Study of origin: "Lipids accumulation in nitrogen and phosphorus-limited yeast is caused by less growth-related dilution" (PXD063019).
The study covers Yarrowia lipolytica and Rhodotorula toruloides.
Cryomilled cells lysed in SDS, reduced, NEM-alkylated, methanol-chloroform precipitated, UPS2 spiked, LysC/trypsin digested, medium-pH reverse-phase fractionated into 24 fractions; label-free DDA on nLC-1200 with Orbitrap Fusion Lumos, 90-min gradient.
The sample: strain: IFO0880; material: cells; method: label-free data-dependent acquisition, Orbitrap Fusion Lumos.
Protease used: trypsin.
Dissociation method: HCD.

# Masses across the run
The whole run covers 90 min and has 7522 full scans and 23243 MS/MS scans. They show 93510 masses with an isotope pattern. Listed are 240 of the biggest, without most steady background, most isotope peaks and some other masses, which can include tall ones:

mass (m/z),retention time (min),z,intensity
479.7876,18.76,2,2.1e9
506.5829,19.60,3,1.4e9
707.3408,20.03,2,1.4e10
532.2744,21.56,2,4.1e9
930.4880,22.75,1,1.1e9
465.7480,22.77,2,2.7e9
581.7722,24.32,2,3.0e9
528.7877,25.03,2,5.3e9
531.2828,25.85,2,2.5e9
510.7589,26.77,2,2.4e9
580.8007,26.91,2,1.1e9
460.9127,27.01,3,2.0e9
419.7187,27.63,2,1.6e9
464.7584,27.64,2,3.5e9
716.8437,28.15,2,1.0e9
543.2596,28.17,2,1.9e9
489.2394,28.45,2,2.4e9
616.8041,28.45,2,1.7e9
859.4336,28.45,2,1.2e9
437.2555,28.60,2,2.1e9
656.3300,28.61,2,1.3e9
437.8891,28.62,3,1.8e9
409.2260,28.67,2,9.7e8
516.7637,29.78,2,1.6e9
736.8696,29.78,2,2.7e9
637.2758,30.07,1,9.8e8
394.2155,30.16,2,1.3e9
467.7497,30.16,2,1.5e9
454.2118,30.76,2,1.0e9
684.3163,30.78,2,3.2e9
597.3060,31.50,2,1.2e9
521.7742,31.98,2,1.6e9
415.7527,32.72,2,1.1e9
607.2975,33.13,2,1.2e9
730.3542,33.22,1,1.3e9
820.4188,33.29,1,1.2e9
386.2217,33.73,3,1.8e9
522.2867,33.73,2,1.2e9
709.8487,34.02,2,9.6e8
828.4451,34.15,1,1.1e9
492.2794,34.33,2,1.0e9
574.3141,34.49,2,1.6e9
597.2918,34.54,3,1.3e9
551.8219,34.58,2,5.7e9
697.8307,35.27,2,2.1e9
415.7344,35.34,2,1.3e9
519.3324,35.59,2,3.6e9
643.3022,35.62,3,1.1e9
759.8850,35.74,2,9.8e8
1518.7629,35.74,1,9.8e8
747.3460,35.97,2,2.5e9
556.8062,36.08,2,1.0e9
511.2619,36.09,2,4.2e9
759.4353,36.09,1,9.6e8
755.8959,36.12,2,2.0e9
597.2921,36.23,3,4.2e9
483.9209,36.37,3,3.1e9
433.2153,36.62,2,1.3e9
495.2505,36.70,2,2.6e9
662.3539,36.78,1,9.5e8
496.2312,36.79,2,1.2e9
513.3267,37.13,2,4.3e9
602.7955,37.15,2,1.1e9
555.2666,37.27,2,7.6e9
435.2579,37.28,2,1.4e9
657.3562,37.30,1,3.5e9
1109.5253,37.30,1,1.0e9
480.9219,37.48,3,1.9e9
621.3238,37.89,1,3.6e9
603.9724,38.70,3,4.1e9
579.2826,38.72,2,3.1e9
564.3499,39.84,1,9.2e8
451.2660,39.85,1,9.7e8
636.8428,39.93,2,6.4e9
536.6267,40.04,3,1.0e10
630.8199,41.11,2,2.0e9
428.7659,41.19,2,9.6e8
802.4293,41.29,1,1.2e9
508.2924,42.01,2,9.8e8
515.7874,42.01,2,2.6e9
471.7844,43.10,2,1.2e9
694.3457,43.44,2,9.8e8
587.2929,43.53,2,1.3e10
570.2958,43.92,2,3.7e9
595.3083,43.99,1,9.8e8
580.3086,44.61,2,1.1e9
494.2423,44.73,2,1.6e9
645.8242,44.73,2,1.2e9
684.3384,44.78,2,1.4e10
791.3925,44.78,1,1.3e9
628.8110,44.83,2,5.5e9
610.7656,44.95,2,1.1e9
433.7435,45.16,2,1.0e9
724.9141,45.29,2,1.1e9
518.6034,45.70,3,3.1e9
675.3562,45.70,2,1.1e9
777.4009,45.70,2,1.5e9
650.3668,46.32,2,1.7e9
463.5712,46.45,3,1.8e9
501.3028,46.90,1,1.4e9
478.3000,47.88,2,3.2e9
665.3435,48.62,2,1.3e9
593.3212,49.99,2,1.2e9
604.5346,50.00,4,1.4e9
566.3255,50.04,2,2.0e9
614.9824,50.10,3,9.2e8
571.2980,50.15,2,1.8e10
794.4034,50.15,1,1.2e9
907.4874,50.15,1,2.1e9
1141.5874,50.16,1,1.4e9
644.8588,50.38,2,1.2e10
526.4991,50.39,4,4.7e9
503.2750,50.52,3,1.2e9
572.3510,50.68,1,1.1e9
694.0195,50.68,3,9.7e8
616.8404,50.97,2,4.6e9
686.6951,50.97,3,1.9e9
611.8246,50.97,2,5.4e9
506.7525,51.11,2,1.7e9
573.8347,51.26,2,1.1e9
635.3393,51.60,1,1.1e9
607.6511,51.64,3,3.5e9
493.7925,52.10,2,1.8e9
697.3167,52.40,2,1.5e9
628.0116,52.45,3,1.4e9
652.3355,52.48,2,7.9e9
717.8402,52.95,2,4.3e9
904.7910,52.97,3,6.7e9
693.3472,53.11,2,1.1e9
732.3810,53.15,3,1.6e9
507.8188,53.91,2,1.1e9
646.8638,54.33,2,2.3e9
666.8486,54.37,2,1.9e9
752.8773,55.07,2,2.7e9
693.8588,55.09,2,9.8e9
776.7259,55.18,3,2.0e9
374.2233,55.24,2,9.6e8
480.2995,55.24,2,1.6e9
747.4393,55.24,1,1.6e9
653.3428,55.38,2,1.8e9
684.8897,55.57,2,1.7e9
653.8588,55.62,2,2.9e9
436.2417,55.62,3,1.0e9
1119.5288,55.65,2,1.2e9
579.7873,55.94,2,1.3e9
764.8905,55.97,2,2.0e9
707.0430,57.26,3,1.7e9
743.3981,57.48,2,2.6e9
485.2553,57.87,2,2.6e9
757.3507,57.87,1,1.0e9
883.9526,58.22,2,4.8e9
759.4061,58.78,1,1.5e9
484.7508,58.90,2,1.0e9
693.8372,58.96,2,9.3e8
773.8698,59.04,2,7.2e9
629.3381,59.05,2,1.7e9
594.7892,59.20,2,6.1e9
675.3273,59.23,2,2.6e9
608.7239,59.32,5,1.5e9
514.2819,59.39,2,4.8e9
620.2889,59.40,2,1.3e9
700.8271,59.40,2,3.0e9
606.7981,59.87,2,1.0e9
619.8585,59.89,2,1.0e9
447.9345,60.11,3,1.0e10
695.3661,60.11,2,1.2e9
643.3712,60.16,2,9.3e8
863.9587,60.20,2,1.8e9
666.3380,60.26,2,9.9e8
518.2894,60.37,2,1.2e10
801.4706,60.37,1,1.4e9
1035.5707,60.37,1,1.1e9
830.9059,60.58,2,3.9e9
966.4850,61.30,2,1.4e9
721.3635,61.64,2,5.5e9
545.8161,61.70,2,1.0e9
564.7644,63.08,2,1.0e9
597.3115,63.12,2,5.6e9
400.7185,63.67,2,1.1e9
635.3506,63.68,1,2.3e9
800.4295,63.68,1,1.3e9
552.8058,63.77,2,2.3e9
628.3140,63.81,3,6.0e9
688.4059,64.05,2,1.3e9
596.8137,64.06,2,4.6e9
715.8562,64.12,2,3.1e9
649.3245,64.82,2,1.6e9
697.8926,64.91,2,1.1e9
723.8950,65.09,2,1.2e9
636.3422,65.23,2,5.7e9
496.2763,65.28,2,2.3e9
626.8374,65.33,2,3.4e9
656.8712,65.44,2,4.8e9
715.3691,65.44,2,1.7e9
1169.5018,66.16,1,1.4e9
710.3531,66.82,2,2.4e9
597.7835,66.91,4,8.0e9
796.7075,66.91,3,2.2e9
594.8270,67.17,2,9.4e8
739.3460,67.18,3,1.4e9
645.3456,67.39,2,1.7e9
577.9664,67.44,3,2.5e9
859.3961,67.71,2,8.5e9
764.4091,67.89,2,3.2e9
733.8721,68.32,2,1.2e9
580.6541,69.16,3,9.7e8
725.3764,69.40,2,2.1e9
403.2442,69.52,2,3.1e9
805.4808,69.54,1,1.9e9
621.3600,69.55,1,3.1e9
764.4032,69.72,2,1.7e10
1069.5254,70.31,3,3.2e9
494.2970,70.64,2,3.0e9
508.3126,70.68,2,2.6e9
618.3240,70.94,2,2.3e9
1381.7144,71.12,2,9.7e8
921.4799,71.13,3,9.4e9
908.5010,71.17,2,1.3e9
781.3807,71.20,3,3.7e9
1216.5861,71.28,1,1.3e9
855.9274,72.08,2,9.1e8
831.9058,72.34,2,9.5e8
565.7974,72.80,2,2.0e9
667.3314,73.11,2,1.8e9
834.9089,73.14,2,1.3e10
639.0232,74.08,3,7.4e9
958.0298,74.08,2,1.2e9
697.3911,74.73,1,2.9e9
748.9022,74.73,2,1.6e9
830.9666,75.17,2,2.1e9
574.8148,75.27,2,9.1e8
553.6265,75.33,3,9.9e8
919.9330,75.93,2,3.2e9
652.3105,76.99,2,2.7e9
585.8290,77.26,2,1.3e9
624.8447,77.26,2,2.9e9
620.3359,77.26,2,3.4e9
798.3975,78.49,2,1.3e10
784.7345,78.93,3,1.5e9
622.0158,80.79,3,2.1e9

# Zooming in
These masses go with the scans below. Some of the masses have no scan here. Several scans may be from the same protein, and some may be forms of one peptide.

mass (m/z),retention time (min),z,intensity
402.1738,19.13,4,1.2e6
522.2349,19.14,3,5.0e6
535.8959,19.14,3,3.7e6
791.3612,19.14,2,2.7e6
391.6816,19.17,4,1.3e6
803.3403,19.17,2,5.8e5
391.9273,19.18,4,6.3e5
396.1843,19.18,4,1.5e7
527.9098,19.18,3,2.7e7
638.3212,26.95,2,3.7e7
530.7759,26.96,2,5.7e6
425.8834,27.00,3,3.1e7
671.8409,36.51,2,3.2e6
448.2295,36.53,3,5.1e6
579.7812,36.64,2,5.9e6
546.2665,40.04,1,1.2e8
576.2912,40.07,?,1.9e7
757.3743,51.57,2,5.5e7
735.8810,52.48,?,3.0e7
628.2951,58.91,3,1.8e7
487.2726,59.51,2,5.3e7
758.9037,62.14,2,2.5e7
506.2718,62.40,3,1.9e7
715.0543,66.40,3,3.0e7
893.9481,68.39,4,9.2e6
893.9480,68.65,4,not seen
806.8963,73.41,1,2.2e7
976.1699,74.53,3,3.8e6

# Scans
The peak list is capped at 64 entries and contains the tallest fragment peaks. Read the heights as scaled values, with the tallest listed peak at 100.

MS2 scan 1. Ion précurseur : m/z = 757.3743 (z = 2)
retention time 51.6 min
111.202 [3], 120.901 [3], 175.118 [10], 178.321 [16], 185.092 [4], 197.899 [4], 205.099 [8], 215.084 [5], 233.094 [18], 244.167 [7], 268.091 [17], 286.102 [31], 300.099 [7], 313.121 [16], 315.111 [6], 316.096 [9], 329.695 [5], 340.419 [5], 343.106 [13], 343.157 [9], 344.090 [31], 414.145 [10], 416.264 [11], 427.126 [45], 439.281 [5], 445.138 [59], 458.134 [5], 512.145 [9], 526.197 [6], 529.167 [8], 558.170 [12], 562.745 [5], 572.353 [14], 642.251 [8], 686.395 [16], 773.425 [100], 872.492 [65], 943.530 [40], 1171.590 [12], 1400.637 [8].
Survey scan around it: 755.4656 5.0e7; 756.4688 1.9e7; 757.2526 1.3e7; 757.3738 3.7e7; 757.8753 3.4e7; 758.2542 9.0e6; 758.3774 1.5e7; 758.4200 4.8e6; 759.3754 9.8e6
Top hit: LDNC[Nethylmaleimide]AVSNGVQIR [very high, 99%]
From: Translation initiation factor eIF2B subunit gamma (FGENESH: predicted gene_3.120, A0A0K3CAC8)
Explained peaks: y1 (175.118), int. C[Nethylmaleimide]A (300.099), int. NC[Nethylmaleimide]-CO (315.111), int. NC[Nethylmaleimide] (343.106), b3 (343.157), int. NC[Nethylmaleimide]A (414.145), y3 (416.264), int. DNC[Nethylmaleimide] (458.134), int. DNC[Nethylmaleimide]A (529.167), y5 (572.353), b5 (642.251), y6 (686.395), y7 (773.425), y8 (872.492), y9 (943.530), y10 (1171.590), y12 (1400.637)

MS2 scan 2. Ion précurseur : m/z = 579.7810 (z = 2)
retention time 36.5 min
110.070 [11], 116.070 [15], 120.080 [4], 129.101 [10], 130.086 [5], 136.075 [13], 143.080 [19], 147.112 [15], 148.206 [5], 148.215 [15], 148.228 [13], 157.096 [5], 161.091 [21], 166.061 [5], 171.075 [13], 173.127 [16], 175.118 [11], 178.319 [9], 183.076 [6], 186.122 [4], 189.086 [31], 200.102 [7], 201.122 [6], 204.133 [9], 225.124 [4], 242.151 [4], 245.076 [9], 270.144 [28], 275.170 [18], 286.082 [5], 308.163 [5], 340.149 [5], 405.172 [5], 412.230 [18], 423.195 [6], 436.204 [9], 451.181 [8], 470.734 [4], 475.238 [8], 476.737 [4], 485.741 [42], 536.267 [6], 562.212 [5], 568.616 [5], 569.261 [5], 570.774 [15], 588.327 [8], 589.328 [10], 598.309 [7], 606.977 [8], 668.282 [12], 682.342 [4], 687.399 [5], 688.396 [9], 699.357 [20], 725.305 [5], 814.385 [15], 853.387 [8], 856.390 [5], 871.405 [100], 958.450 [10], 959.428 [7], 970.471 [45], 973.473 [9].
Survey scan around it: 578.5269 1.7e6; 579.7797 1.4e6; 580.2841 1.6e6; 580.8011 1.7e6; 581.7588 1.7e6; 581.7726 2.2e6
Top hit: STVGDTWHAGK [very high, 99%]
From: Anticodon-binding protein (AAT19DRAFT_12507, A0A2T0AGE8)
Explained peaks: imm(H) (110.070), y1-H2O (129.101), y1-NH3 (130.086), y1 (147.112), int. VG (157.096), a2 (161.091), b2-H2O (171.075), int. TV-CO (173.127), y2-H2O (186.122), b2 (189.086), int. TV (201.122), y2 (204.133), b3-H2O (270.144), y3 (275.170), y4 (412.230), y8++ (436.204), y9-H2O++ (476.737), y9++ (485.741), y10++ (536.267), precursor-H2O++ (570.774), y5 (598.309), y6-NH3 (682.342), y6 (699.357), y7 (814.385), y8-H2O (853.387), y8 (871.405), y9 (970.471)

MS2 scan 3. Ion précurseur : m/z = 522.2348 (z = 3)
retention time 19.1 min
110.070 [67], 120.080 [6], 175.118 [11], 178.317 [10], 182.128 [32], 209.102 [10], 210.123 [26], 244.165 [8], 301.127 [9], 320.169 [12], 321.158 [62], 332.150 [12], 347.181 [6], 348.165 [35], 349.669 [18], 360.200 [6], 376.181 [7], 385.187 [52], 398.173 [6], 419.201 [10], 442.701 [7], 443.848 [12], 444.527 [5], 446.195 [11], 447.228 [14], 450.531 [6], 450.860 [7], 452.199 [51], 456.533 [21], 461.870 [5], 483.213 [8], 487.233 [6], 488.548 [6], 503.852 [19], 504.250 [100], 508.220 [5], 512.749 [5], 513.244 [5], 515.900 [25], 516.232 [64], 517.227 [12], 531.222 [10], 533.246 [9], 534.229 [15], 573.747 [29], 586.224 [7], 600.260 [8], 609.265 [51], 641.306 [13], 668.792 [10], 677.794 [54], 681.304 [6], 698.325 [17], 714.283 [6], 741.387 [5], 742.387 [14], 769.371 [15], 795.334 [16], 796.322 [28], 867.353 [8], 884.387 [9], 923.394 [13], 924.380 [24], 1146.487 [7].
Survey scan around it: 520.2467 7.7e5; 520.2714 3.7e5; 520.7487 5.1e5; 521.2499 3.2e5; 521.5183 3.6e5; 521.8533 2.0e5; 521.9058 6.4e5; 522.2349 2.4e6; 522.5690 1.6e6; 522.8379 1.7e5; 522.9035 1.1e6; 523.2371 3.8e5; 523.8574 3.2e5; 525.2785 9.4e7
Top hit: [Gln->pyro-Glu]-QVHADFDAGHGSANR [very high, 99%]
From: Alpha/Beta hydrolase fold (FGENESH: predicted gene_15.184, A0A0K3CQQ8)
Explained peaks: imm(H) (110.070), imm(F) (120.080), y1 (175.118), int. HA (209.102), a3 (320.169), y6++ (321.158), b6-H2O++ (332.150), b3 (348.165), y7++ (349.669), y3 (360.200), y8-H2O++ (376.181), y8++ (385.187), b4 (419.201), y9++ (442.701), y4 (447.228), y13+++ (452.199), y5 (504.250), y10++ (516.232), b10++ (531.222), b5 (534.229), y11++ (573.747), y12-H2O++ (600.260), y12++ (609.265), y6 (641.306), y13-H2O++ (668.792), y13++ (677.794), y7 (698.325), y8 (769.371), b7 (796.322), b8 (867.353), y9 (884.387), b9 (924.380), y11 (1146.487)

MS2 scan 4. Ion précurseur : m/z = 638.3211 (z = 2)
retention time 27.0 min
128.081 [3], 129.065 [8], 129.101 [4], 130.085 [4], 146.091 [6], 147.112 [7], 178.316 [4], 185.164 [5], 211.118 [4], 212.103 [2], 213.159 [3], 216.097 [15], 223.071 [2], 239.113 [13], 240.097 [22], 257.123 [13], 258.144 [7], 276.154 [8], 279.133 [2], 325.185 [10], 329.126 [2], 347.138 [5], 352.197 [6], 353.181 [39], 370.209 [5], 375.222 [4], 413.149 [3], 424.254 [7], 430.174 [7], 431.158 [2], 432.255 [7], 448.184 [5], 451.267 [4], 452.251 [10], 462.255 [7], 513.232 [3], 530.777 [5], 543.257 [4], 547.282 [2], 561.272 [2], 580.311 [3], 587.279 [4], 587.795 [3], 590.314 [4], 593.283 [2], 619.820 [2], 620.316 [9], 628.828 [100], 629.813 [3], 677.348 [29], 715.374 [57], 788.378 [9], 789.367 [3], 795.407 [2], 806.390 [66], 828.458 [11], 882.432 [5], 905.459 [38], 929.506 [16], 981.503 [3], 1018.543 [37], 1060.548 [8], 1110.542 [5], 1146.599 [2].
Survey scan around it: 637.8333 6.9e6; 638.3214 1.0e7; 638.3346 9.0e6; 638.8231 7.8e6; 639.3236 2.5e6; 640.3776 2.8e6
Top hit: TNMTLPADERK [very high, 98%]
From: Alpha/Beta hydrolase fold (FGENESH: predicted gene_15.184, A0A0K3CQQ8)
Explained peaks: y1-H2O (129.101), y1-NH3 (130.085), y1 (147.112), b2 (216.097), b3-H2O (329.126), b3 (347.138), b4-H2O (430.174), b4-NH3 (431.158), y3 (432.255), b4 (448.184), y9++ (530.777), b5-H2O (543.257), y4 (547.282), b5 (561.272), y10++ (587.795), precursor-NH3++ (629.813), y6 (715.374), y7 (828.458), y8 (929.506), y9 (1060.548)

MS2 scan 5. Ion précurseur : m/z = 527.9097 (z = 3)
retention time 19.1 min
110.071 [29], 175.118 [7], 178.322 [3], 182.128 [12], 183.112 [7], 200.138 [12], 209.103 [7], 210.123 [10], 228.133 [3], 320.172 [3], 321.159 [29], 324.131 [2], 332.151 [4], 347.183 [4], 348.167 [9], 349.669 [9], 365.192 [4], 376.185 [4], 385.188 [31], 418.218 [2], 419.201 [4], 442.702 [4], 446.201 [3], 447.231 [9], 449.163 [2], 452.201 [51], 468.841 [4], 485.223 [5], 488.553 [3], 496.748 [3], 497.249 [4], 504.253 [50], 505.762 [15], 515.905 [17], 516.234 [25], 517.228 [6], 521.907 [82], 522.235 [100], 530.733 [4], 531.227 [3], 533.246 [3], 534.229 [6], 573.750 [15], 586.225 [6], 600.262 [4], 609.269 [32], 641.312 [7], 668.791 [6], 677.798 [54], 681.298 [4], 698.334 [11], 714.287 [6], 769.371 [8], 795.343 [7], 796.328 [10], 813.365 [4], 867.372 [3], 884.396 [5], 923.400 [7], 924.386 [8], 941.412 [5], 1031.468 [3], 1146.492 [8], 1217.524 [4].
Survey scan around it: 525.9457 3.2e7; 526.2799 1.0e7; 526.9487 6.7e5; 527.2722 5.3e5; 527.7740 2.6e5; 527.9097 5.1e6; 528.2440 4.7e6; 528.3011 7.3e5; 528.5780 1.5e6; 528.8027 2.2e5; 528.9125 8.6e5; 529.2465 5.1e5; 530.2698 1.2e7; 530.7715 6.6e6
Compared with scan 3, this peptide measures about 17.02 Da heavier. Recurring here: that scan's y8, y8++, y10++, y11, y11++, y12++, y13++ and y13+++. Shifted by that mass: that scan's b3 to 365.192, b8 to 884.396, b9 to 941.412.
Top hit: QVHADFDAGHGSANR [very high, 99%]
From: Alpha/Beta hydrolase fold (FGENESH: predicted gene_15.184, A0A0K3CQQ8)
Explained peaks: imm(H) (110.071), y1 (175.118), a2 (200.138), int. HA (209.103), b2-H2O (210.123), b2 (228.133), y6++ (321.159), int. HAD (324.131), b3-H2O (347.183), b3-NH3 (348.167), b6++ (349.669), b3 (365.192), y8-H2O++ (376.185), y8++ (385.188), b4-H2O (418.218), b4-NH3 (419.201), b8++ (442.702), y4 (447.231), int. ADFD (449.163), y13+++ (452.201), y14+++ (485.223), y5 (504.253), y10++ (516.234), precursor-H2O+++ (521.907), precursor-NH3+++ (522.235), b10-H2O++ (530.733), b10-NH3++ (531.227), b5-H2O (533.246), b5-NH3 (534.229), y11++ (573.750), y12-H2O++ (600.262), y12++ (609.269), y6 (641.312), y13-H2O++ (668.791), y13++ (677.798), b6-NH3 (681.298), b6 (698.334), y8 (769.371), b7-H2O (795.343), b7-NH3 (796.328), b8-NH3 (867.372), b8 (884.396), b9-H2O (923.400), b9-NH3 (924.386), b9 (941.412), y10 (1031.468), y11 (1146.492), y12 (1217.524)

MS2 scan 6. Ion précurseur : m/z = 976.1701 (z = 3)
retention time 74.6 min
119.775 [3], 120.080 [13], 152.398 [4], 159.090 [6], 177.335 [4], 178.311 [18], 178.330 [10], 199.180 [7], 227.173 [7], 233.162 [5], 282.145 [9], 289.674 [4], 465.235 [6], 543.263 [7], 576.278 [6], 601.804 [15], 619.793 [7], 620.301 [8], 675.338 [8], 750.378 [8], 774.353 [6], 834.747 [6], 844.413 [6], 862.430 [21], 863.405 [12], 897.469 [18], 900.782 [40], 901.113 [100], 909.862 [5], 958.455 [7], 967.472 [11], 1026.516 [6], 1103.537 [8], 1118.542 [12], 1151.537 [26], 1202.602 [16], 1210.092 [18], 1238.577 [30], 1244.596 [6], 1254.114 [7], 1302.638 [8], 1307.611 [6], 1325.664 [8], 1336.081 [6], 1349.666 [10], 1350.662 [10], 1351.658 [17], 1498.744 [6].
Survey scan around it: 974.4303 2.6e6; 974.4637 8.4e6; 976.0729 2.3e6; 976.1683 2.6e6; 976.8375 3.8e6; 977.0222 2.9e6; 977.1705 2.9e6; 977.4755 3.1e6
Top hit: LLPPSPPPTSTPSGVFISPDSHLHPSVY [low, 45%] / LLPPSPPPTSTPSGVFLSPDSHLHPSVY [low, 45%]
The I/L forms fit the peaks equally well.
From: Translation initiation factor eIF2B subunit gamma (FGENESH: predicted gene_3.120, A0A0K3CAC8)
Explained peaks for the leading candidate: imm(F) (120.080), a2 (199.180), b2 (227.173), int. PPS (282.145), y4 (465.235), y10++ (576.278), y11++ (619.793), y16-H2O++ (862.430), y26+++ (900.782), y26+++ isotope (901.113), y10 (1151.537), y23++ (1210.092), y11 (1238.577), y24-H2O++ (1244.596), y26++ (1350.662), y12 (1351.658), y13 (1498.744)

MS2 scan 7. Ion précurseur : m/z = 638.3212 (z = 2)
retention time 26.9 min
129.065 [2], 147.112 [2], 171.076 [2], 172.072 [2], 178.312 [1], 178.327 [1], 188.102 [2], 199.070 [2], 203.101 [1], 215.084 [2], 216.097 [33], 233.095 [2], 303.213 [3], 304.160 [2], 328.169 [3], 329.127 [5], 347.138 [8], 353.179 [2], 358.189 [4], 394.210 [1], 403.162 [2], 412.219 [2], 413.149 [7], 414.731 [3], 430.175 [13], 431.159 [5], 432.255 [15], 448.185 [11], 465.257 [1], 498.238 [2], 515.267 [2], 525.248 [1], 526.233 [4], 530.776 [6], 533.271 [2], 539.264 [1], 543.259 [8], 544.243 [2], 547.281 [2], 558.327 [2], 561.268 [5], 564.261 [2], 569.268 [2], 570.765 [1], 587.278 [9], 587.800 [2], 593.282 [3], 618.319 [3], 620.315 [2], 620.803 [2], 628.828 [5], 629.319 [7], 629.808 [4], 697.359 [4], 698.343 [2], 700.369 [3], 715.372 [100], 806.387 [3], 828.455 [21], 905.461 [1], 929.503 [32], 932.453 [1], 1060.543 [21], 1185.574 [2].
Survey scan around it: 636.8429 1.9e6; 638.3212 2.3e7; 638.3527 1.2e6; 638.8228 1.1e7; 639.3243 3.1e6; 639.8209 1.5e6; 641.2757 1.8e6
The same precursor as scan 4 and at about the same time. Shared peaks include scan 4's y3, y4, y6, y7, y8, y9, y9++ and y10++.
Top hit: TNMTLPADERK [very high, 99%]
From: Alpha/Beta hydrolase fold (FGENESH: predicted gene_15.184, A0A0K3CQQ8)
Explained peaks: y1 (147.112), a2 (188.102), b2-NH3 (199.070), int. MT-H2O (215.084), b2 (216.097), int. MT (233.095), y2 (303.213), b3-H2O (329.127), b3 (347.138), y6++ (358.189), y7++ (414.731), b4-H2O (430.175), b4-NH3 (431.159), y3 (432.255), b4 (448.185), y8++ (465.257), y9++ (530.776), a5 (533.271), b5-H2O (543.259), b5-NH3 (544.243), y4 (547.281), b5 (561.268), int. PADER (569.268), y10++ (587.800), y5 (618.319), precursor-H2O++ (629.319), precursor-NH3++ (629.808), y6-H2O (697.359), y6-NH3 (698.343), y6 (715.372), y7 (828.455), y8 (929.503), y9 (1060.543)

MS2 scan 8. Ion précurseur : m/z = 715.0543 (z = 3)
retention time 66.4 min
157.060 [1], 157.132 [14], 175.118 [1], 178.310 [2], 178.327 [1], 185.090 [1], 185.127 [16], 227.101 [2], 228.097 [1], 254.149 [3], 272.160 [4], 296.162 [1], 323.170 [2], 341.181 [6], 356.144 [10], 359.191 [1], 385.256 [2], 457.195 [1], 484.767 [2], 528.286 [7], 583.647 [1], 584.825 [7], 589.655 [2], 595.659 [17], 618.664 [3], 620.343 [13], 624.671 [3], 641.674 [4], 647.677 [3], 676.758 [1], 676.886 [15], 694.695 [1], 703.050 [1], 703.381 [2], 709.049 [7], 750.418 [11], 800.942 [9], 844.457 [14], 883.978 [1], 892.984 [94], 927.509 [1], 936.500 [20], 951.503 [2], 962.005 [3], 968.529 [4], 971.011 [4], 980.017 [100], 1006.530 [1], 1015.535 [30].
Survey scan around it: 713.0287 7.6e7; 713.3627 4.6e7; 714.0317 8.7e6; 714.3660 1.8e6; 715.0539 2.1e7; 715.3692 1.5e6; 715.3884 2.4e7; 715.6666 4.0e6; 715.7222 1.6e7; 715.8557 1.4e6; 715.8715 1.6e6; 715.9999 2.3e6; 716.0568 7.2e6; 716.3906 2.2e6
Top hit: LASSPSTFLALSPSNERPLR [very high, 99%]
From: Putative methyltransferase-domain containing protein (AAT19DRAFT_9455, A0A2T0A283)
Explained peaks: a2 (157.132), y1 (175.118), int. SP (185.090), b2 (185.127), b3-H2O (254.149), b3 (272.160), b4-H2O (341.181), b4 (359.191), y3 (385.256), y8++ (484.767), y9++ (528.286), y10++ (584.825), y11++ (620.343), y17+++ (624.671), y12++ (676.886), precursor-H2O+++ (709.049), y13++ (750.418), y14++ (800.942), y15++ (844.457), y16-H2O++ (883.978), y16++ (892.984), y17++ (936.500), y8-NH3 (951.503), y8 (968.529), y18-H2O++ (971.011), y18++ (980.017), y19-H2O++ (1006.530), y19++ (1015.535)

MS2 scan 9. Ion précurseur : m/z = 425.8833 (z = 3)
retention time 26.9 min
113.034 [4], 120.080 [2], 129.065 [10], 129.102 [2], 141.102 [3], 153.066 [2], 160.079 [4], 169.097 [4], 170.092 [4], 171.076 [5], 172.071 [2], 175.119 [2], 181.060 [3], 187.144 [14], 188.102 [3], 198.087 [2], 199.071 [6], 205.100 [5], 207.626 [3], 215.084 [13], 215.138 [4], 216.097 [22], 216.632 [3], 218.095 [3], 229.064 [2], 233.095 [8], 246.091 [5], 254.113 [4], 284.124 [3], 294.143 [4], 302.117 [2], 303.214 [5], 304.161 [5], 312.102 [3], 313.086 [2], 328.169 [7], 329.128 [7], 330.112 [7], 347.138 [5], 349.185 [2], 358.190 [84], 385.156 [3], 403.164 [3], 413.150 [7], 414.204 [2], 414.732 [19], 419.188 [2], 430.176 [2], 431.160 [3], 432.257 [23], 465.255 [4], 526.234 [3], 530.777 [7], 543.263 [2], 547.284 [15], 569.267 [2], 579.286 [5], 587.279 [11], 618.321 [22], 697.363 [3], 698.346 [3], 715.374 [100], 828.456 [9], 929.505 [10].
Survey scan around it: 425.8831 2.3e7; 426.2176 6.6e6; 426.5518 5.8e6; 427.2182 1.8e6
Same neutral mass as scan 7, in a different charge state and at about the same time. The peaks in common include scan 7's y5, y6, y6++, y7, y7++, y8, y8++ and y9++.
Top hit: TNMTLPADERK [very high, 99%]
From: Alpha/Beta hydrolase fold (FGENESH: predicted gene_15.184, A0A0K3CQQ8)
Explained peaks: y1-H2O (129.102), int. PA-CO (141.102), int. PA (169.097), int. TL-CO (187.144), a2 (188.102), b2-H2O (198.087), b2-NH3 (199.071), int. MT-CO (205.100), y3-H2O++ (207.626), int. MT-H2O (215.084), int. TL (215.138), b2 (216.097), y3++ (216.632), int. NM-CO (218.095), int. MT (233.095), int. NM (246.091), int. PAD (284.124), y2 (303.214), b3-H2O (329.128), b3-NH3 (330.112), b3 (347.138), y6-H2O++ (349.185), y6++ (358.190), y7++ (414.732), b4-H2O (430.176), b4-NH3 (431.160), y3 (432.257), y8++ (465.255), y9++ (530.777), b5-H2O (543.263), y4 (547.284), int. PADER (569.267), y10-NH3++ (579.286), y5 (618.321), y6-H2O (697.363), y6-NH3 (698.346), y6 (715.374), y7 (828.456), y8 (929.505)

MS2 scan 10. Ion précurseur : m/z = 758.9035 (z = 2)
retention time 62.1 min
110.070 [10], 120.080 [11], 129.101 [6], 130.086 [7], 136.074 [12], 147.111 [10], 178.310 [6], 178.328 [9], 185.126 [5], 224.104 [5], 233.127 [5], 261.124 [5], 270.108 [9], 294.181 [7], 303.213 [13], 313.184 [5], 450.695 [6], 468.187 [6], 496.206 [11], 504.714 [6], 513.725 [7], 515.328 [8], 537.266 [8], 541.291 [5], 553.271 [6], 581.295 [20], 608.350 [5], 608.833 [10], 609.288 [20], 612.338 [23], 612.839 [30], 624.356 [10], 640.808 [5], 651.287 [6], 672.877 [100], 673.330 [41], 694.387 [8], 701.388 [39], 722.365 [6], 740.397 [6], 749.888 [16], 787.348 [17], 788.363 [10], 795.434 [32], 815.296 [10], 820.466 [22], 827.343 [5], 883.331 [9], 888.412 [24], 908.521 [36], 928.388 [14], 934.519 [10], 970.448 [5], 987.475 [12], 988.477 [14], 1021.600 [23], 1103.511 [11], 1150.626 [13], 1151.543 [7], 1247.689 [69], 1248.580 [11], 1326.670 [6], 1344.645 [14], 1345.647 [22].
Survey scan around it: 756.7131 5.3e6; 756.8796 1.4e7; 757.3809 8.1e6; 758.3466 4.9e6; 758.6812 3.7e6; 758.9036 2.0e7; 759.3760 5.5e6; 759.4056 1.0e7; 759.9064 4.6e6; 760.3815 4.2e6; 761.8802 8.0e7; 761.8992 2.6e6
Top hit: DGPPEILTIYDRK [very high, 99%]
From: Translation initiation factor eIF2B subunit gamma (FGENESH: predicted gene_3.120, A0A0K3CAC8)
Explained peaks: y1-H2O (129.101), y1-NH3 (130.086), imm(Y) (136.074), y1 (147.111), b3 (270.108), y2 (303.213), b5 (496.206), y4 (581.295), b6 (609.288), y10++ (624.356), y11++ (672.877), y5 (694.387), y12++ (701.388), b7 (722.365), precursor-H2O++ (749.888), y6 (795.434), y7 (908.521), y8 (1021.600), y9 (1150.626), y10 (1247.689)

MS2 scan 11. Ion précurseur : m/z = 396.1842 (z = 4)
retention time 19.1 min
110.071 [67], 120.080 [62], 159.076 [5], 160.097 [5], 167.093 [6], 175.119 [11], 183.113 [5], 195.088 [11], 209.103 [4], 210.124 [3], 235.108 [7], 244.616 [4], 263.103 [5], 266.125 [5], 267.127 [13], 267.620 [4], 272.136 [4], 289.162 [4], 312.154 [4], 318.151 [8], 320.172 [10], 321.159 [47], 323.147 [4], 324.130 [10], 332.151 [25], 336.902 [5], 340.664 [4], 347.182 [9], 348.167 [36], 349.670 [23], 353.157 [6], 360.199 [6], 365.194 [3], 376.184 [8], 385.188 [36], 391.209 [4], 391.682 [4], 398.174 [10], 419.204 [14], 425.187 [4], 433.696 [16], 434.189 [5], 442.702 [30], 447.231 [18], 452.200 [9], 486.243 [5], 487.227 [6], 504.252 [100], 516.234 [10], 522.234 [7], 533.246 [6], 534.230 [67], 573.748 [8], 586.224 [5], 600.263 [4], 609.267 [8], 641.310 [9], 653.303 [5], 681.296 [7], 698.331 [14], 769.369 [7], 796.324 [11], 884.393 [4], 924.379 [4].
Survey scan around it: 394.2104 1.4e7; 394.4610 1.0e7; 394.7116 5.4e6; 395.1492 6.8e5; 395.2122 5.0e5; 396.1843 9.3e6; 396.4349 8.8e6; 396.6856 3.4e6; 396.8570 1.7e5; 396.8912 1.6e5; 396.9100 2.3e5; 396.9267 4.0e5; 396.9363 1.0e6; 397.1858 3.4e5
Same neutral mass as scan 5, in a different charge state and at about the same time. The peaks in common include scan 5's y6, y6++, y8, y8++, y10++, y11++, y12++ and y13+++.
Top hit: QVHADFDAGHGSANR [very high, 99%]
From: Alpha/Beta hydrolase fold (FGENESH: predicted gene_15.184, A0A0K3CQQ8)
Explained peaks: imm(H) (110.071), imm(F) (120.080), int. SA (159.076), int. GH-CO (167.093), y1 (175.119), int. GH (195.088), int. HA (209.103), b2-H2O (210.124), int. DF-CO (235.108), int. DF (263.103), int. AGH (266.125), b5-H2O++ (267.127), b5-NH3++ (267.620), y2-NH3 (272.136), y2 (289.162), y6-H2O++ (312.154), y6++ (321.159), int. AGHG (323.147), int. HAD (324.130), b6-H2O++ (340.664), b3-H2O (347.182), b3-NH3 (348.167), b6++ (349.670), int. HGSA (353.157), y3 (360.199), b3 (365.194), y8-H2O++ (376.184), y8++ (385.188), precursor-H2O++++ (391.682), b7-H2O++ (398.174), b4-NH3 (419.204), b8-H2O++ (433.696), b8-NH3++ (434.189), b8++ (442.702), y4 (447.231), y13+++ (452.200), y5-H2O (486.243), y5-NH3 (487.227), y5 (504.252), y10++ (516.234), b5-H2O (533.246), b5-NH3 (534.230), y11++ (573.748), y12-H2O++ (600.263), y12++ (609.267), y6 (641.310), b6-NH3 (681.296), b6 (698.331), y8 (769.369), b7-NH3 (796.324), b8 (884.393), b9-NH3 (924.379)

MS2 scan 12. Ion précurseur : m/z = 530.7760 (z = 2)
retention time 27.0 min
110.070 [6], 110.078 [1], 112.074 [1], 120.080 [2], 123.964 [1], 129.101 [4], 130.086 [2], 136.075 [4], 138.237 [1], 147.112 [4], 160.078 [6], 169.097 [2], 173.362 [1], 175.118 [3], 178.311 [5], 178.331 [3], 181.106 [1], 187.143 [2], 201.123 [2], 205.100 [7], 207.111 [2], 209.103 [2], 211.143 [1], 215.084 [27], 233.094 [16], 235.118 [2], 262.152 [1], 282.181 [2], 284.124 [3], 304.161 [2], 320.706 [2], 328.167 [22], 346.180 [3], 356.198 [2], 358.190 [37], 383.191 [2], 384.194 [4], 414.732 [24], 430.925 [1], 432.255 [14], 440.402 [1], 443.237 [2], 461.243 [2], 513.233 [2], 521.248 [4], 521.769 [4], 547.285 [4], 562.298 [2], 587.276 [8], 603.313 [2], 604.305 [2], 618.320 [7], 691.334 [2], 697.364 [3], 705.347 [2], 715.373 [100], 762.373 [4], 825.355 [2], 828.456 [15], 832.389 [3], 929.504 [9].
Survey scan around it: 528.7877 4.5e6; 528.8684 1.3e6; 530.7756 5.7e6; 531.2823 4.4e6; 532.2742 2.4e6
Compared with scan 4, this peptide measures about 215.09 Da lighter. The two peak together, so the shorter may have broken off the longer in the ion source. The peaks in common include that scan's y1, y3, y4, y6, y7 and y8. Moved by the same mass: scan 4's b4 to 233.094 (b2 here), b5 to 346.180 (b3 here).
Top hit: MTLPADERK [very high, 99%]
From: Alpha/Beta hydrolase fold (FGENESH: predicted gene_15.184, A0A0K3CQQ8)
Explained peaks: y1-H2O (129.101), y1-NH3 (130.086), y1 (147.112), int. PA (169.097), a2 (205.100), int. LP (211.143), b2-H2O (215.084), b2 (233.094), int. LPA (282.181), int. PAD (284.124), b3-H2O (328.167), b3 (346.180), y6++ (358.190), y7++ (414.732), y3 (432.255), precursor-H2O++ (521.769), y4 (547.285), y5 (618.320), y6-H2O (697.364), y6 (715.373), y7 (828.456), y8 (929.504)

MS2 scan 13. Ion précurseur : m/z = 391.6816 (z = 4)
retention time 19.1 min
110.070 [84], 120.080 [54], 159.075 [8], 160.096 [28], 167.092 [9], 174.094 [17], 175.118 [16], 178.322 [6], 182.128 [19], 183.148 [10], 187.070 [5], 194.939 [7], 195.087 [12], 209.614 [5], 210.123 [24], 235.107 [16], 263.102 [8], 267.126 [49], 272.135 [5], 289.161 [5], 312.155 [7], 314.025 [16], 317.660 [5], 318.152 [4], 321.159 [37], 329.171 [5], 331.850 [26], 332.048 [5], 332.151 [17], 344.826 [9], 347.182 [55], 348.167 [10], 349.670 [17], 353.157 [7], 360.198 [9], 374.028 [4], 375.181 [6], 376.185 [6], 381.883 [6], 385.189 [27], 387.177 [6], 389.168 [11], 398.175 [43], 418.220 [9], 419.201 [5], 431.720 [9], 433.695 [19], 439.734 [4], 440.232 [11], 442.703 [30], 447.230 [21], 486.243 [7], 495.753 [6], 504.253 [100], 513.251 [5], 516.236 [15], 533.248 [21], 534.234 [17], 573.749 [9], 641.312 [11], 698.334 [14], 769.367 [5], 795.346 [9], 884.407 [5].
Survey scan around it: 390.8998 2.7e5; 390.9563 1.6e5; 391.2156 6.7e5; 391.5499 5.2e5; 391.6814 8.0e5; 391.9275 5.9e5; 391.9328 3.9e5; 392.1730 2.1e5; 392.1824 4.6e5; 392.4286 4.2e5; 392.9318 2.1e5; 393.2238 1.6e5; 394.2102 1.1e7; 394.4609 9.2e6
Compared with scan 5, this peptide measures about 18.01 Da lighter. Recurring here: that scan's y1, y4, y5, y6, y6++, y8, y8++ and y10++. Moved by the same mass, divided by the ion's charge: that scan's b8++ to 433.695.
Top hit: QVHAD[Dehydrated]FDAGHGSANR [low, 50%]
From: Alpha/Beta hydrolase fold (FGENESH: predicted gene_15.184, A0A0K3CQQ8), if the peptide is right
Explained peaks: imm(H) (110.070), imm(F) (120.080), int. SA (159.075), int. GH-CO (167.092), b3-H2O++ (174.094), y1 (175.118), int. DA (187.070), int. GH (195.087), b4-H2O++ (209.614), b2-H2O (210.123), int. FD-CO (235.107), int. FD (263.102), b5++ (267.126), y2-NH3 (272.135), y2 (289.161), y6-H2O++ (312.155), y6++ (321.159), b6-NH3++ (332.151), b3-H2O (347.182), b3-NH3 (348.167), y7++ (349.670), int. HGSA (353.157), y3 (360.198), y8-H2O++ (376.185), y8++ (385.189), precursor-H2O++++ (387.177), b7-H2O++ (389.168), b7++ (398.175), b4-H2O (418.220), b4-NH3 (419.201), b8++ (433.695), y9++ (442.703), y4 (447.230), y5-H2O (486.243), y5 (504.253), y10++ (516.236), b5 (533.248), y6 (641.312), y7 (698.334), y8 (769.367), b7 (795.346), y9 (884.407)

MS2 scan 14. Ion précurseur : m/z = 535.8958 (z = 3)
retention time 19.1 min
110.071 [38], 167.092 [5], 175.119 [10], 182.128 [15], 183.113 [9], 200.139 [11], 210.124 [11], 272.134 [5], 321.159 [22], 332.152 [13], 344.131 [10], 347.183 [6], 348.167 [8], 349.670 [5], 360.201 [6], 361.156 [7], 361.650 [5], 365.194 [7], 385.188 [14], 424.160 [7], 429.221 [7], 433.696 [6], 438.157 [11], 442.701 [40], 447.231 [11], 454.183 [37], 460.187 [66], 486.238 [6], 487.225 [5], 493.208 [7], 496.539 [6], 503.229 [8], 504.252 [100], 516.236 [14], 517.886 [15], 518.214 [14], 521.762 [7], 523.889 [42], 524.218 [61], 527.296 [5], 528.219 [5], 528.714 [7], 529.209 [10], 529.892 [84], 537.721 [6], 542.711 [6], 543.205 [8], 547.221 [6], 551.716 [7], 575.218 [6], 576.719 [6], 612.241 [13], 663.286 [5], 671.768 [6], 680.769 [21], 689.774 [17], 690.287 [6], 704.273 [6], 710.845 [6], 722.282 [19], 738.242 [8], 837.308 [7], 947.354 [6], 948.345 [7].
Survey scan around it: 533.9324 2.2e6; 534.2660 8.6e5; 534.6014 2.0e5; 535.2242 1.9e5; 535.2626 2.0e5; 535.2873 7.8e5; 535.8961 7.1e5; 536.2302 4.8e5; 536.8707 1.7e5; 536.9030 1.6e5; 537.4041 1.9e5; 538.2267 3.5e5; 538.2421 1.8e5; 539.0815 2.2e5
Against scan 11, the neutral mass is about 23.96 Da heavier. Recurring here: that scan's b3, y1, y3, y4, y5, y6++, y8++ and y10++. Shifted by that mass, divided by the ion's charge: that scan's b6 to 722.282, b6++ to 361.650, y13+++ to 460.187.
Top hit: QVHADFDAGHGSANR + an aluminium ion in place of three protons (+23.958 Da) (site open) [high, 90%]
From: Alpha/Beta hydrolase fold (FGENESH: predicted gene_15.184, A0A0K3CQQ8)
Explained peaks: imm(H) (110.071), y1 (175.119), a2 (200.139), b2-H2O (210.124), y2-NH3 (272.134), y6++ (321.159), b3-H2O (347.183), b3-NH3 (348.167), y7++ (349.670), y3 (360.201), b6++ (361.650), b3 (365.194), y8++ (385.188), y4-H2O (429.221), y9-H2O++ (433.696), y9++ (442.701), y4 (447.231), y13+++ (460.187), y5-H2O (486.238), y5-NH3 (487.225), y14+++ (493.208), y5 (504.252), y10++ (516.236), precursor-H2O+++ (529.892), b10-H2O++ (542.711), b10-NH3++ (543.205), a5 (547.221), b10++ (551.716), b5 (575.218), y11-H2O++ (576.719), y12-H2O++ (612.241), y13-H2O++ (680.769), y13++ (689.774), b6-H2O (704.273), b6 (722.282), b7 (837.308), b9-H2O (947.354), b9-NH3 (948.345)

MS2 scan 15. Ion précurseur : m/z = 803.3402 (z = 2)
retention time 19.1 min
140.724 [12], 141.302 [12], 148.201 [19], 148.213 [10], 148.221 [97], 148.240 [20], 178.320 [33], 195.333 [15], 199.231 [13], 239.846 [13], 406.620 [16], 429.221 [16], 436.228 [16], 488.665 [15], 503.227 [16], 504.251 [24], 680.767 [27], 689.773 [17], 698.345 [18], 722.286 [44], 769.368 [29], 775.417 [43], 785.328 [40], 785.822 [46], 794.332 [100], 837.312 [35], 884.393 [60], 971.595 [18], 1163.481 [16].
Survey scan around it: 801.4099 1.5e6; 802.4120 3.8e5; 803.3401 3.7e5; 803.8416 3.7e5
Top hit: QVHADFDAGHGSANR and an aluminium ion in place of three protons (+23.958 Da), position not fixed by the fragments [low, 40%]
From: Alpha/Beta hydrolase fold (FGENESH: predicted gene_15.184, A0A0K3CQQ8), if the peptide is right
Explained peaks: y4-H2O (429.221), b4 (436.228), y5 (504.251), y13-H2O++ (680.767), y13++ (689.773), b6 (722.286), y8 (769.368), precursor-H2O++ (794.332), b7 (837.312), y9 (884.393)

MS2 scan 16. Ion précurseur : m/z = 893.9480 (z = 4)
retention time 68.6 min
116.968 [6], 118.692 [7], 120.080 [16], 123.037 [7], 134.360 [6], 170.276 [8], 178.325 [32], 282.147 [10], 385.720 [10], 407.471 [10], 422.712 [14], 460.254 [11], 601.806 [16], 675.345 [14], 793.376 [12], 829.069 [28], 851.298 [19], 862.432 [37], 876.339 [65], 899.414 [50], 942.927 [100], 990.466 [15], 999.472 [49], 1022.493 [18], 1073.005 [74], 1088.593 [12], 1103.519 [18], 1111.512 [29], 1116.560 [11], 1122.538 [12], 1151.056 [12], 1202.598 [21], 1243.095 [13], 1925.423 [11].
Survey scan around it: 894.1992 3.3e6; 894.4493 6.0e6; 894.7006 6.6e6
Top hit: LLPPSPPPTSTPSGVFISPDSHLHPSVYSNMGEK [low, 45%] / LLPPSPPPTSTPSGVFLSPDSHLHPSVYSNMGEK [low, 45%]
The I/L forms fit the peaks equally well.
From: Translation initiation factor eIF2B subunit gamma (FGENESH: predicted gene_3.120, A0A0K3CAC8)
Explained peaks for the leading candidate: imm(F) (120.080), int. PPS (282.147), y14++ (793.376), y23+++ (829.069), y16++ (899.414), y17++ (942.927), y18-H2O++ (990.466), y18++ (999.472), y29+++ (1022.493), y19++ (1073.005), b11 (1088.593), y10 (1111.512), y20++ (1122.538), y21++ (1151.056), y23++ (1243.095)

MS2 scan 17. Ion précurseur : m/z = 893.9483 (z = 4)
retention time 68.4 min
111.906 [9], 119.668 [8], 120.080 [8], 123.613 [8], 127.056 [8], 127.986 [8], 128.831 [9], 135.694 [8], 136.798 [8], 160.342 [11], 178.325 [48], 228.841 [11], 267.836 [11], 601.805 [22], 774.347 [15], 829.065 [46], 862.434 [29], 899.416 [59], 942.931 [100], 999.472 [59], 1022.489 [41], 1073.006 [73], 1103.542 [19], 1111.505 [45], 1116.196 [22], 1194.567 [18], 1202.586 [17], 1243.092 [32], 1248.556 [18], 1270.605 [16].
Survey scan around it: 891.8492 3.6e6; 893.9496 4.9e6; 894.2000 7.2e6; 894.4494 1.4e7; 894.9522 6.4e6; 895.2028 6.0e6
Top hit: LLPPSPPPTSTPSGVFISPDSHLHPSVYSNMGEK [low, 45%] / LLPPSPPPTSTPSGVFLSPDSHLHPSVYSNMGEK [low, 45%]
The I/L forms fit the peaks equally well.
From: Translation initiation factor eIF2B subunit gamma (FGENESH: predicted gene_3.120, A0A0K3CAC8)
Explained peaks for the leading candidate: imm(F) (120.080), y23+++ (829.065), y16++ (899.416), y17++ (942.931), y18++ (999.472), y29+++ (1022.489), y19++ (1073.006), y10 (1111.505), y32+++ (1116.196), y22++ (1194.567), y23++ (1243.092), y11 (1248.556)

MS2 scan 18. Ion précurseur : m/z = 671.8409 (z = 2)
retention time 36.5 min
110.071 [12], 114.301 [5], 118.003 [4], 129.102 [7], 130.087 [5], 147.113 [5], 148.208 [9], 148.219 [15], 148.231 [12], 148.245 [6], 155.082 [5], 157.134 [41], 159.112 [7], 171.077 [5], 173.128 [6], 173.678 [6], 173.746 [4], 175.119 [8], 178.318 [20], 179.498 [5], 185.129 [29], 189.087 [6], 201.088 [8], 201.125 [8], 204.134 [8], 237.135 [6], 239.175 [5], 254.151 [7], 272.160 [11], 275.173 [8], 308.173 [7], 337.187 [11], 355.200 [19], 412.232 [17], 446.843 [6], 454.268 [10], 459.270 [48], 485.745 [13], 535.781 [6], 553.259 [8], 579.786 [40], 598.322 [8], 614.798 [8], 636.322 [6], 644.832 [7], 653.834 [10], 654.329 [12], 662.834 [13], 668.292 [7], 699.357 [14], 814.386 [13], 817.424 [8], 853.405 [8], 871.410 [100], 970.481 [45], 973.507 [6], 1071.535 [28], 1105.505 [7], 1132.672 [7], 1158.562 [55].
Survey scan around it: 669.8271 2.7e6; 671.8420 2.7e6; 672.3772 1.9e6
Compared with scan 2, this peptide measures about 184.12 Da heavier. The peaks in common include scan 2's y2, y3, y4, y6, y7, y8, y9 and y9++.
Top hit: ALSTVGDTWHAGK [very high, 99%]
From: Anticodon-binding protein (AAT19DRAFT_12507, A0A2T0AGE8)
Explained peaks: imm(H) (110.071), y1-H2O (129.102), y1-NH3 (130.087), y1 (147.113), a2 (157.134), int. ST-H2O (171.077), int. LS-CO (173.128), b2 (185.129), int. ST (189.087), int. LS (201.125), y2 (204.134), b3-H2O (254.151), b3 (272.160), y3 (275.173), b4-H2O (355.200), y4 (412.232), b5-H2O (454.268), y9++ (485.745), y11++ (579.786), y12++ (636.322), precursor-H2O++ (662.834), y6 (699.357), y7 (814.386), y8-H2O (853.405), y8 (871.410), y9 (970.481), y10 (1071.535), y11 (1158.562)

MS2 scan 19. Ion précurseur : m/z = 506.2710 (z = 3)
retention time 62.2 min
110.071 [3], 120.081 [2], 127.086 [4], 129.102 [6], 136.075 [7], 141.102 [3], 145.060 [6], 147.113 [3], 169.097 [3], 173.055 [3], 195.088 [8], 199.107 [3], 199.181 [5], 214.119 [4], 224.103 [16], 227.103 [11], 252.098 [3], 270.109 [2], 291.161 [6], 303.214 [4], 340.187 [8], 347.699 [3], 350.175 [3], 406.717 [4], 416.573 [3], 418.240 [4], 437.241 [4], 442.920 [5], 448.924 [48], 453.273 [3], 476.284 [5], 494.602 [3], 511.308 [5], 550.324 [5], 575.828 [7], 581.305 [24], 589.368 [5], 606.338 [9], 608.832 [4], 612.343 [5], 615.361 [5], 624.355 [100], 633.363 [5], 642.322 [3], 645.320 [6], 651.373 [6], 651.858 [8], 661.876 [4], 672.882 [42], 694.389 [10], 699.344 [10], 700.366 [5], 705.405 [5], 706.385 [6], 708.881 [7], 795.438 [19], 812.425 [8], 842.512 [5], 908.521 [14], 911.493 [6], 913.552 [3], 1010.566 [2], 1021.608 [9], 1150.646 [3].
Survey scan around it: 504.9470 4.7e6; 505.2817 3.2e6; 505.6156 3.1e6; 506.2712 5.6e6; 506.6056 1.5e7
The same neutral mass as scan 10, at another charge and at about the same time. Recurring here: that scan's y4, y5, y6, y7, y8, y9, y10++ and y11++.
Top hit: DGPPEILTIYDRK [very high, 99%]
From: Translation initiation factor eIF2B subunit gamma (FGENESH: predicted gene_3.120, A0A0K3CAC8)
Explained peaks: y1-H2O (129.102), imm(Y) (136.075), a2 (145.060), y1 (147.113), b2 (173.055), int. PE-CO (199.107), int. PE (227.103), b3-H2O (252.098), b3 (270.109), y2 (303.214), int. PEI (340.187), y5++ (347.699), y10+++ (416.573), y3 (418.240), int. PPEI (437.241), y11+++ (448.924), int. PEIL (453.273), y8++ (511.308), int. PPEIL (550.324), y9++ (575.828), y4 (581.305), y10++ (624.355), int. PPEILT (651.373), y11++ (672.882), y5 (694.389), y6 (795.438), y7 (908.521), y8 (1021.608), y9 (1150.646)
Likely co-fragmented peptide: GHVNVVVIGHVDSGK, 3+, precursor 506.28. Ions: b2 (195.088), b6 (606.338), y6 (642.322), y7 (699.344), b7 (705.405), y8 (812.425), y9 (911.493), y10 (1010.566)

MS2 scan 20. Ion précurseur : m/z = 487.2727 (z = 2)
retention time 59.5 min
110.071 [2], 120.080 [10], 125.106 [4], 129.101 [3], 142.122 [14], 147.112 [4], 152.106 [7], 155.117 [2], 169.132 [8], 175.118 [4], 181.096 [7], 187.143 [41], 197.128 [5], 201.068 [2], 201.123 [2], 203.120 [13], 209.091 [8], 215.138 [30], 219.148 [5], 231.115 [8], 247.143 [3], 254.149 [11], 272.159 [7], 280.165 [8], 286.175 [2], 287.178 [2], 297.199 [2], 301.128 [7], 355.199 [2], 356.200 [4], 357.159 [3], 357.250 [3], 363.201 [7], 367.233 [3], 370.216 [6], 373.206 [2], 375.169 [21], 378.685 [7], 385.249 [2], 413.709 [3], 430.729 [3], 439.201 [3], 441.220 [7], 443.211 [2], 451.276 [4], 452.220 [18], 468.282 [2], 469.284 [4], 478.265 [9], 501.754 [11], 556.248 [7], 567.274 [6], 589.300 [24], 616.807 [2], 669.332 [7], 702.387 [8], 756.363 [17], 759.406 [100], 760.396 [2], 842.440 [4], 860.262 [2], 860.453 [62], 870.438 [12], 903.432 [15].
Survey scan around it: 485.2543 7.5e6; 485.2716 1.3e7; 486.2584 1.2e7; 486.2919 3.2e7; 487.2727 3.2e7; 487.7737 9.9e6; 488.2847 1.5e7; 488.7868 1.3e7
Top hit: LTGITLC[Nethylmaleimide]K [very high, 99%]
From: Anticodon-binding protein (AAT19DRAFT_12507, A0A2T0AGE8)
Explained peaks: y1-H2O (129.101), y1 (147.112), a2 (187.143), b2-H2O (197.128), b2 (215.138), b3-H2O (254.149), b3 (272.159), y2-H2O (357.159), a4 (357.250), b4-H2O (367.233), int. TGIT (373.206), y2 (375.169), b4 (385.249), y7++ (430.729), b5-H2O (468.282), precursor-H2O++ (478.265), y4 (589.300), y5 (702.387), y6 (759.406), y7-H2O (842.440), y7 (860.453)
Likely co-fragmented peptide: EPVMVFSLDHER, 3+, precursor 486.91. Ions: y1 (175.118), y3 (441.220), y4 (556.248), y5 (669.332), y6 (756.363), y7 (903.432)

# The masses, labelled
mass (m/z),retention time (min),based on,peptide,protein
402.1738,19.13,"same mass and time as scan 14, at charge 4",QVHADFDAGHGSANR with an aluminium ion in place of three protons (+23.958 Da); the site is not settled,Alpha/Beta hydrolase fold (A0A0K3CQQ8)
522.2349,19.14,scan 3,[Gln->pyro-Glu]-QVHADFDAGHGSANR,Alpha/Beta hydrolase fold (A0A0K3CQQ8)
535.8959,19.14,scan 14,"QVHADFDAGHGSANR and an aluminium ion in place of three protons (+23.958 Da), position not fixed by the fragments",Alpha/Beta hydrolase fold (A0A0K3CQQ8)
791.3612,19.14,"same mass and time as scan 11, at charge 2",QVHADFDAGHGSANR,Alpha/Beta hydrolase fold (A0A0K3CQQ8)
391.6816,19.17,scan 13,QVHAD[Dehydrated]FDAGHGSANR (uncertain),"Alpha/Beta hydrolase fold (A0A0K3CQQ8), if the peptide is right"
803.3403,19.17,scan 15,"QVHADFDAGHGSANR and an aluminium ion in place of three protons (+23.958 Da), position not fixed by the fragments (only a guess)","Alpha/Beta hydrolase fold (A0A0K3CQQ8), if the peptide is right"
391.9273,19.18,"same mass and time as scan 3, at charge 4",[Gln->pyro-Glu]-QVHADFDAGHGSANR,Alpha/Beta hydrolase fold (A0A0K3CQQ8)
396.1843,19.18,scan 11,QVHADFDAGHGSANR,Alpha/Beta hydrolase fold (A0A0K3CQQ8)
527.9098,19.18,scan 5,QVHADFDAGHGSANR,Alpha/Beta hydrolase fold (A0A0K3CQQ8)
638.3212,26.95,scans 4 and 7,TNMTLPADERK,Alpha/Beta hydrolase fold (A0A0K3CQQ8)
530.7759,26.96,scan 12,MTLPADERK,Alpha/Beta hydrolase fold (A0A0K3CQQ8)
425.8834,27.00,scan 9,TNMTLPADERK,Alpha/Beta hydrolase fold (A0A0K3CQQ8)
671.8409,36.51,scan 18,ALSTVGDTWHAGK,Anticodon-binding protein (A0A2T0AGE8)
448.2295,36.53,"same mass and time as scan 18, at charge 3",ALSTVGDTWHAGK,Anticodon-binding protein (A0A2T0AGE8)
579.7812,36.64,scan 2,STVGDTWHAGK,Anticodon-binding protein (A0A2T0AGE8)
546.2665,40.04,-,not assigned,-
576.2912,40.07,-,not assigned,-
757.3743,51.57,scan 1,LDNC[Nethylmaleimide]AVSNGVQIR,Translation initiation factor eIF2B subunit gamma (A0A0K3CAC8)
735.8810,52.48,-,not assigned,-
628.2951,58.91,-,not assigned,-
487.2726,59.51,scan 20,LTGITLC[Nethylmaleimide]K,Anticodon-binding protein (A0A2T0AGE8)
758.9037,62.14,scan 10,DGPPEILTIYDRK,Translation initiation factor eIF2B subunit gamma (A0A0K3CAC8)
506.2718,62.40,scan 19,DGPPEILTIYDRK,Translation initiation factor eIF2B subunit gamma (A0A0K3CAC8)
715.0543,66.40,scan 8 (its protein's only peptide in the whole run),LASSPSTFLALSPSNERPLR,Putative methyltransferase-domain containing protein (A0A2T0A283) (rests on one peptide)
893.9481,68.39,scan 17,LLPPSPPPTSTPSGVFISPDSHLHPSVYSNMGEK (I or L uncertain),Translation initiation factor eIF2B subunit gamma (A0A0K3CAC8)
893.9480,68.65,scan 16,LLPPSPPPTSTPSGVFISPDSHLHPSVYSNMGEK (I or L uncertain),Translation initiation factor eIF2B subunit gamma (A0A0K3CAC8)
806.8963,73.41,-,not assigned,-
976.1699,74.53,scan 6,LLPPSPPPTSTPSGVFISPDSHLHPSVY (I or L uncertain),Translation initiation factor eIF2B subunit gamma (A0A0K3CAC8)

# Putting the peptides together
- Scans 1, 6, 10, 16, 17 and 19: 4 peptides of Translation initiation factor eIF2B subunit gamma (FGENESH: predicted gene_3.120, A0A0K3CAC8). These scans cover residues 208-220, 439-472 and 509-521 of its 553 residues.
- Scans 2, 18 and 20: 3 peptides of Anticodon-binding protein (AAT19DRAFT_12507, A0A2T0AGE8). These scans cover residues 226-233 and 512-524 of its 553 residues.
- Scans 3, 4, 5, 7, 9, 11, 12 and 14: 3 peptides of Alpha/Beta hydrolase fold (FGENESH: predicted gene_15.184, A0A0K3CQQ8). These scans cover residues 88-98 and 211-225 of its 255 residues. Scans 13 and 15 may belong here too.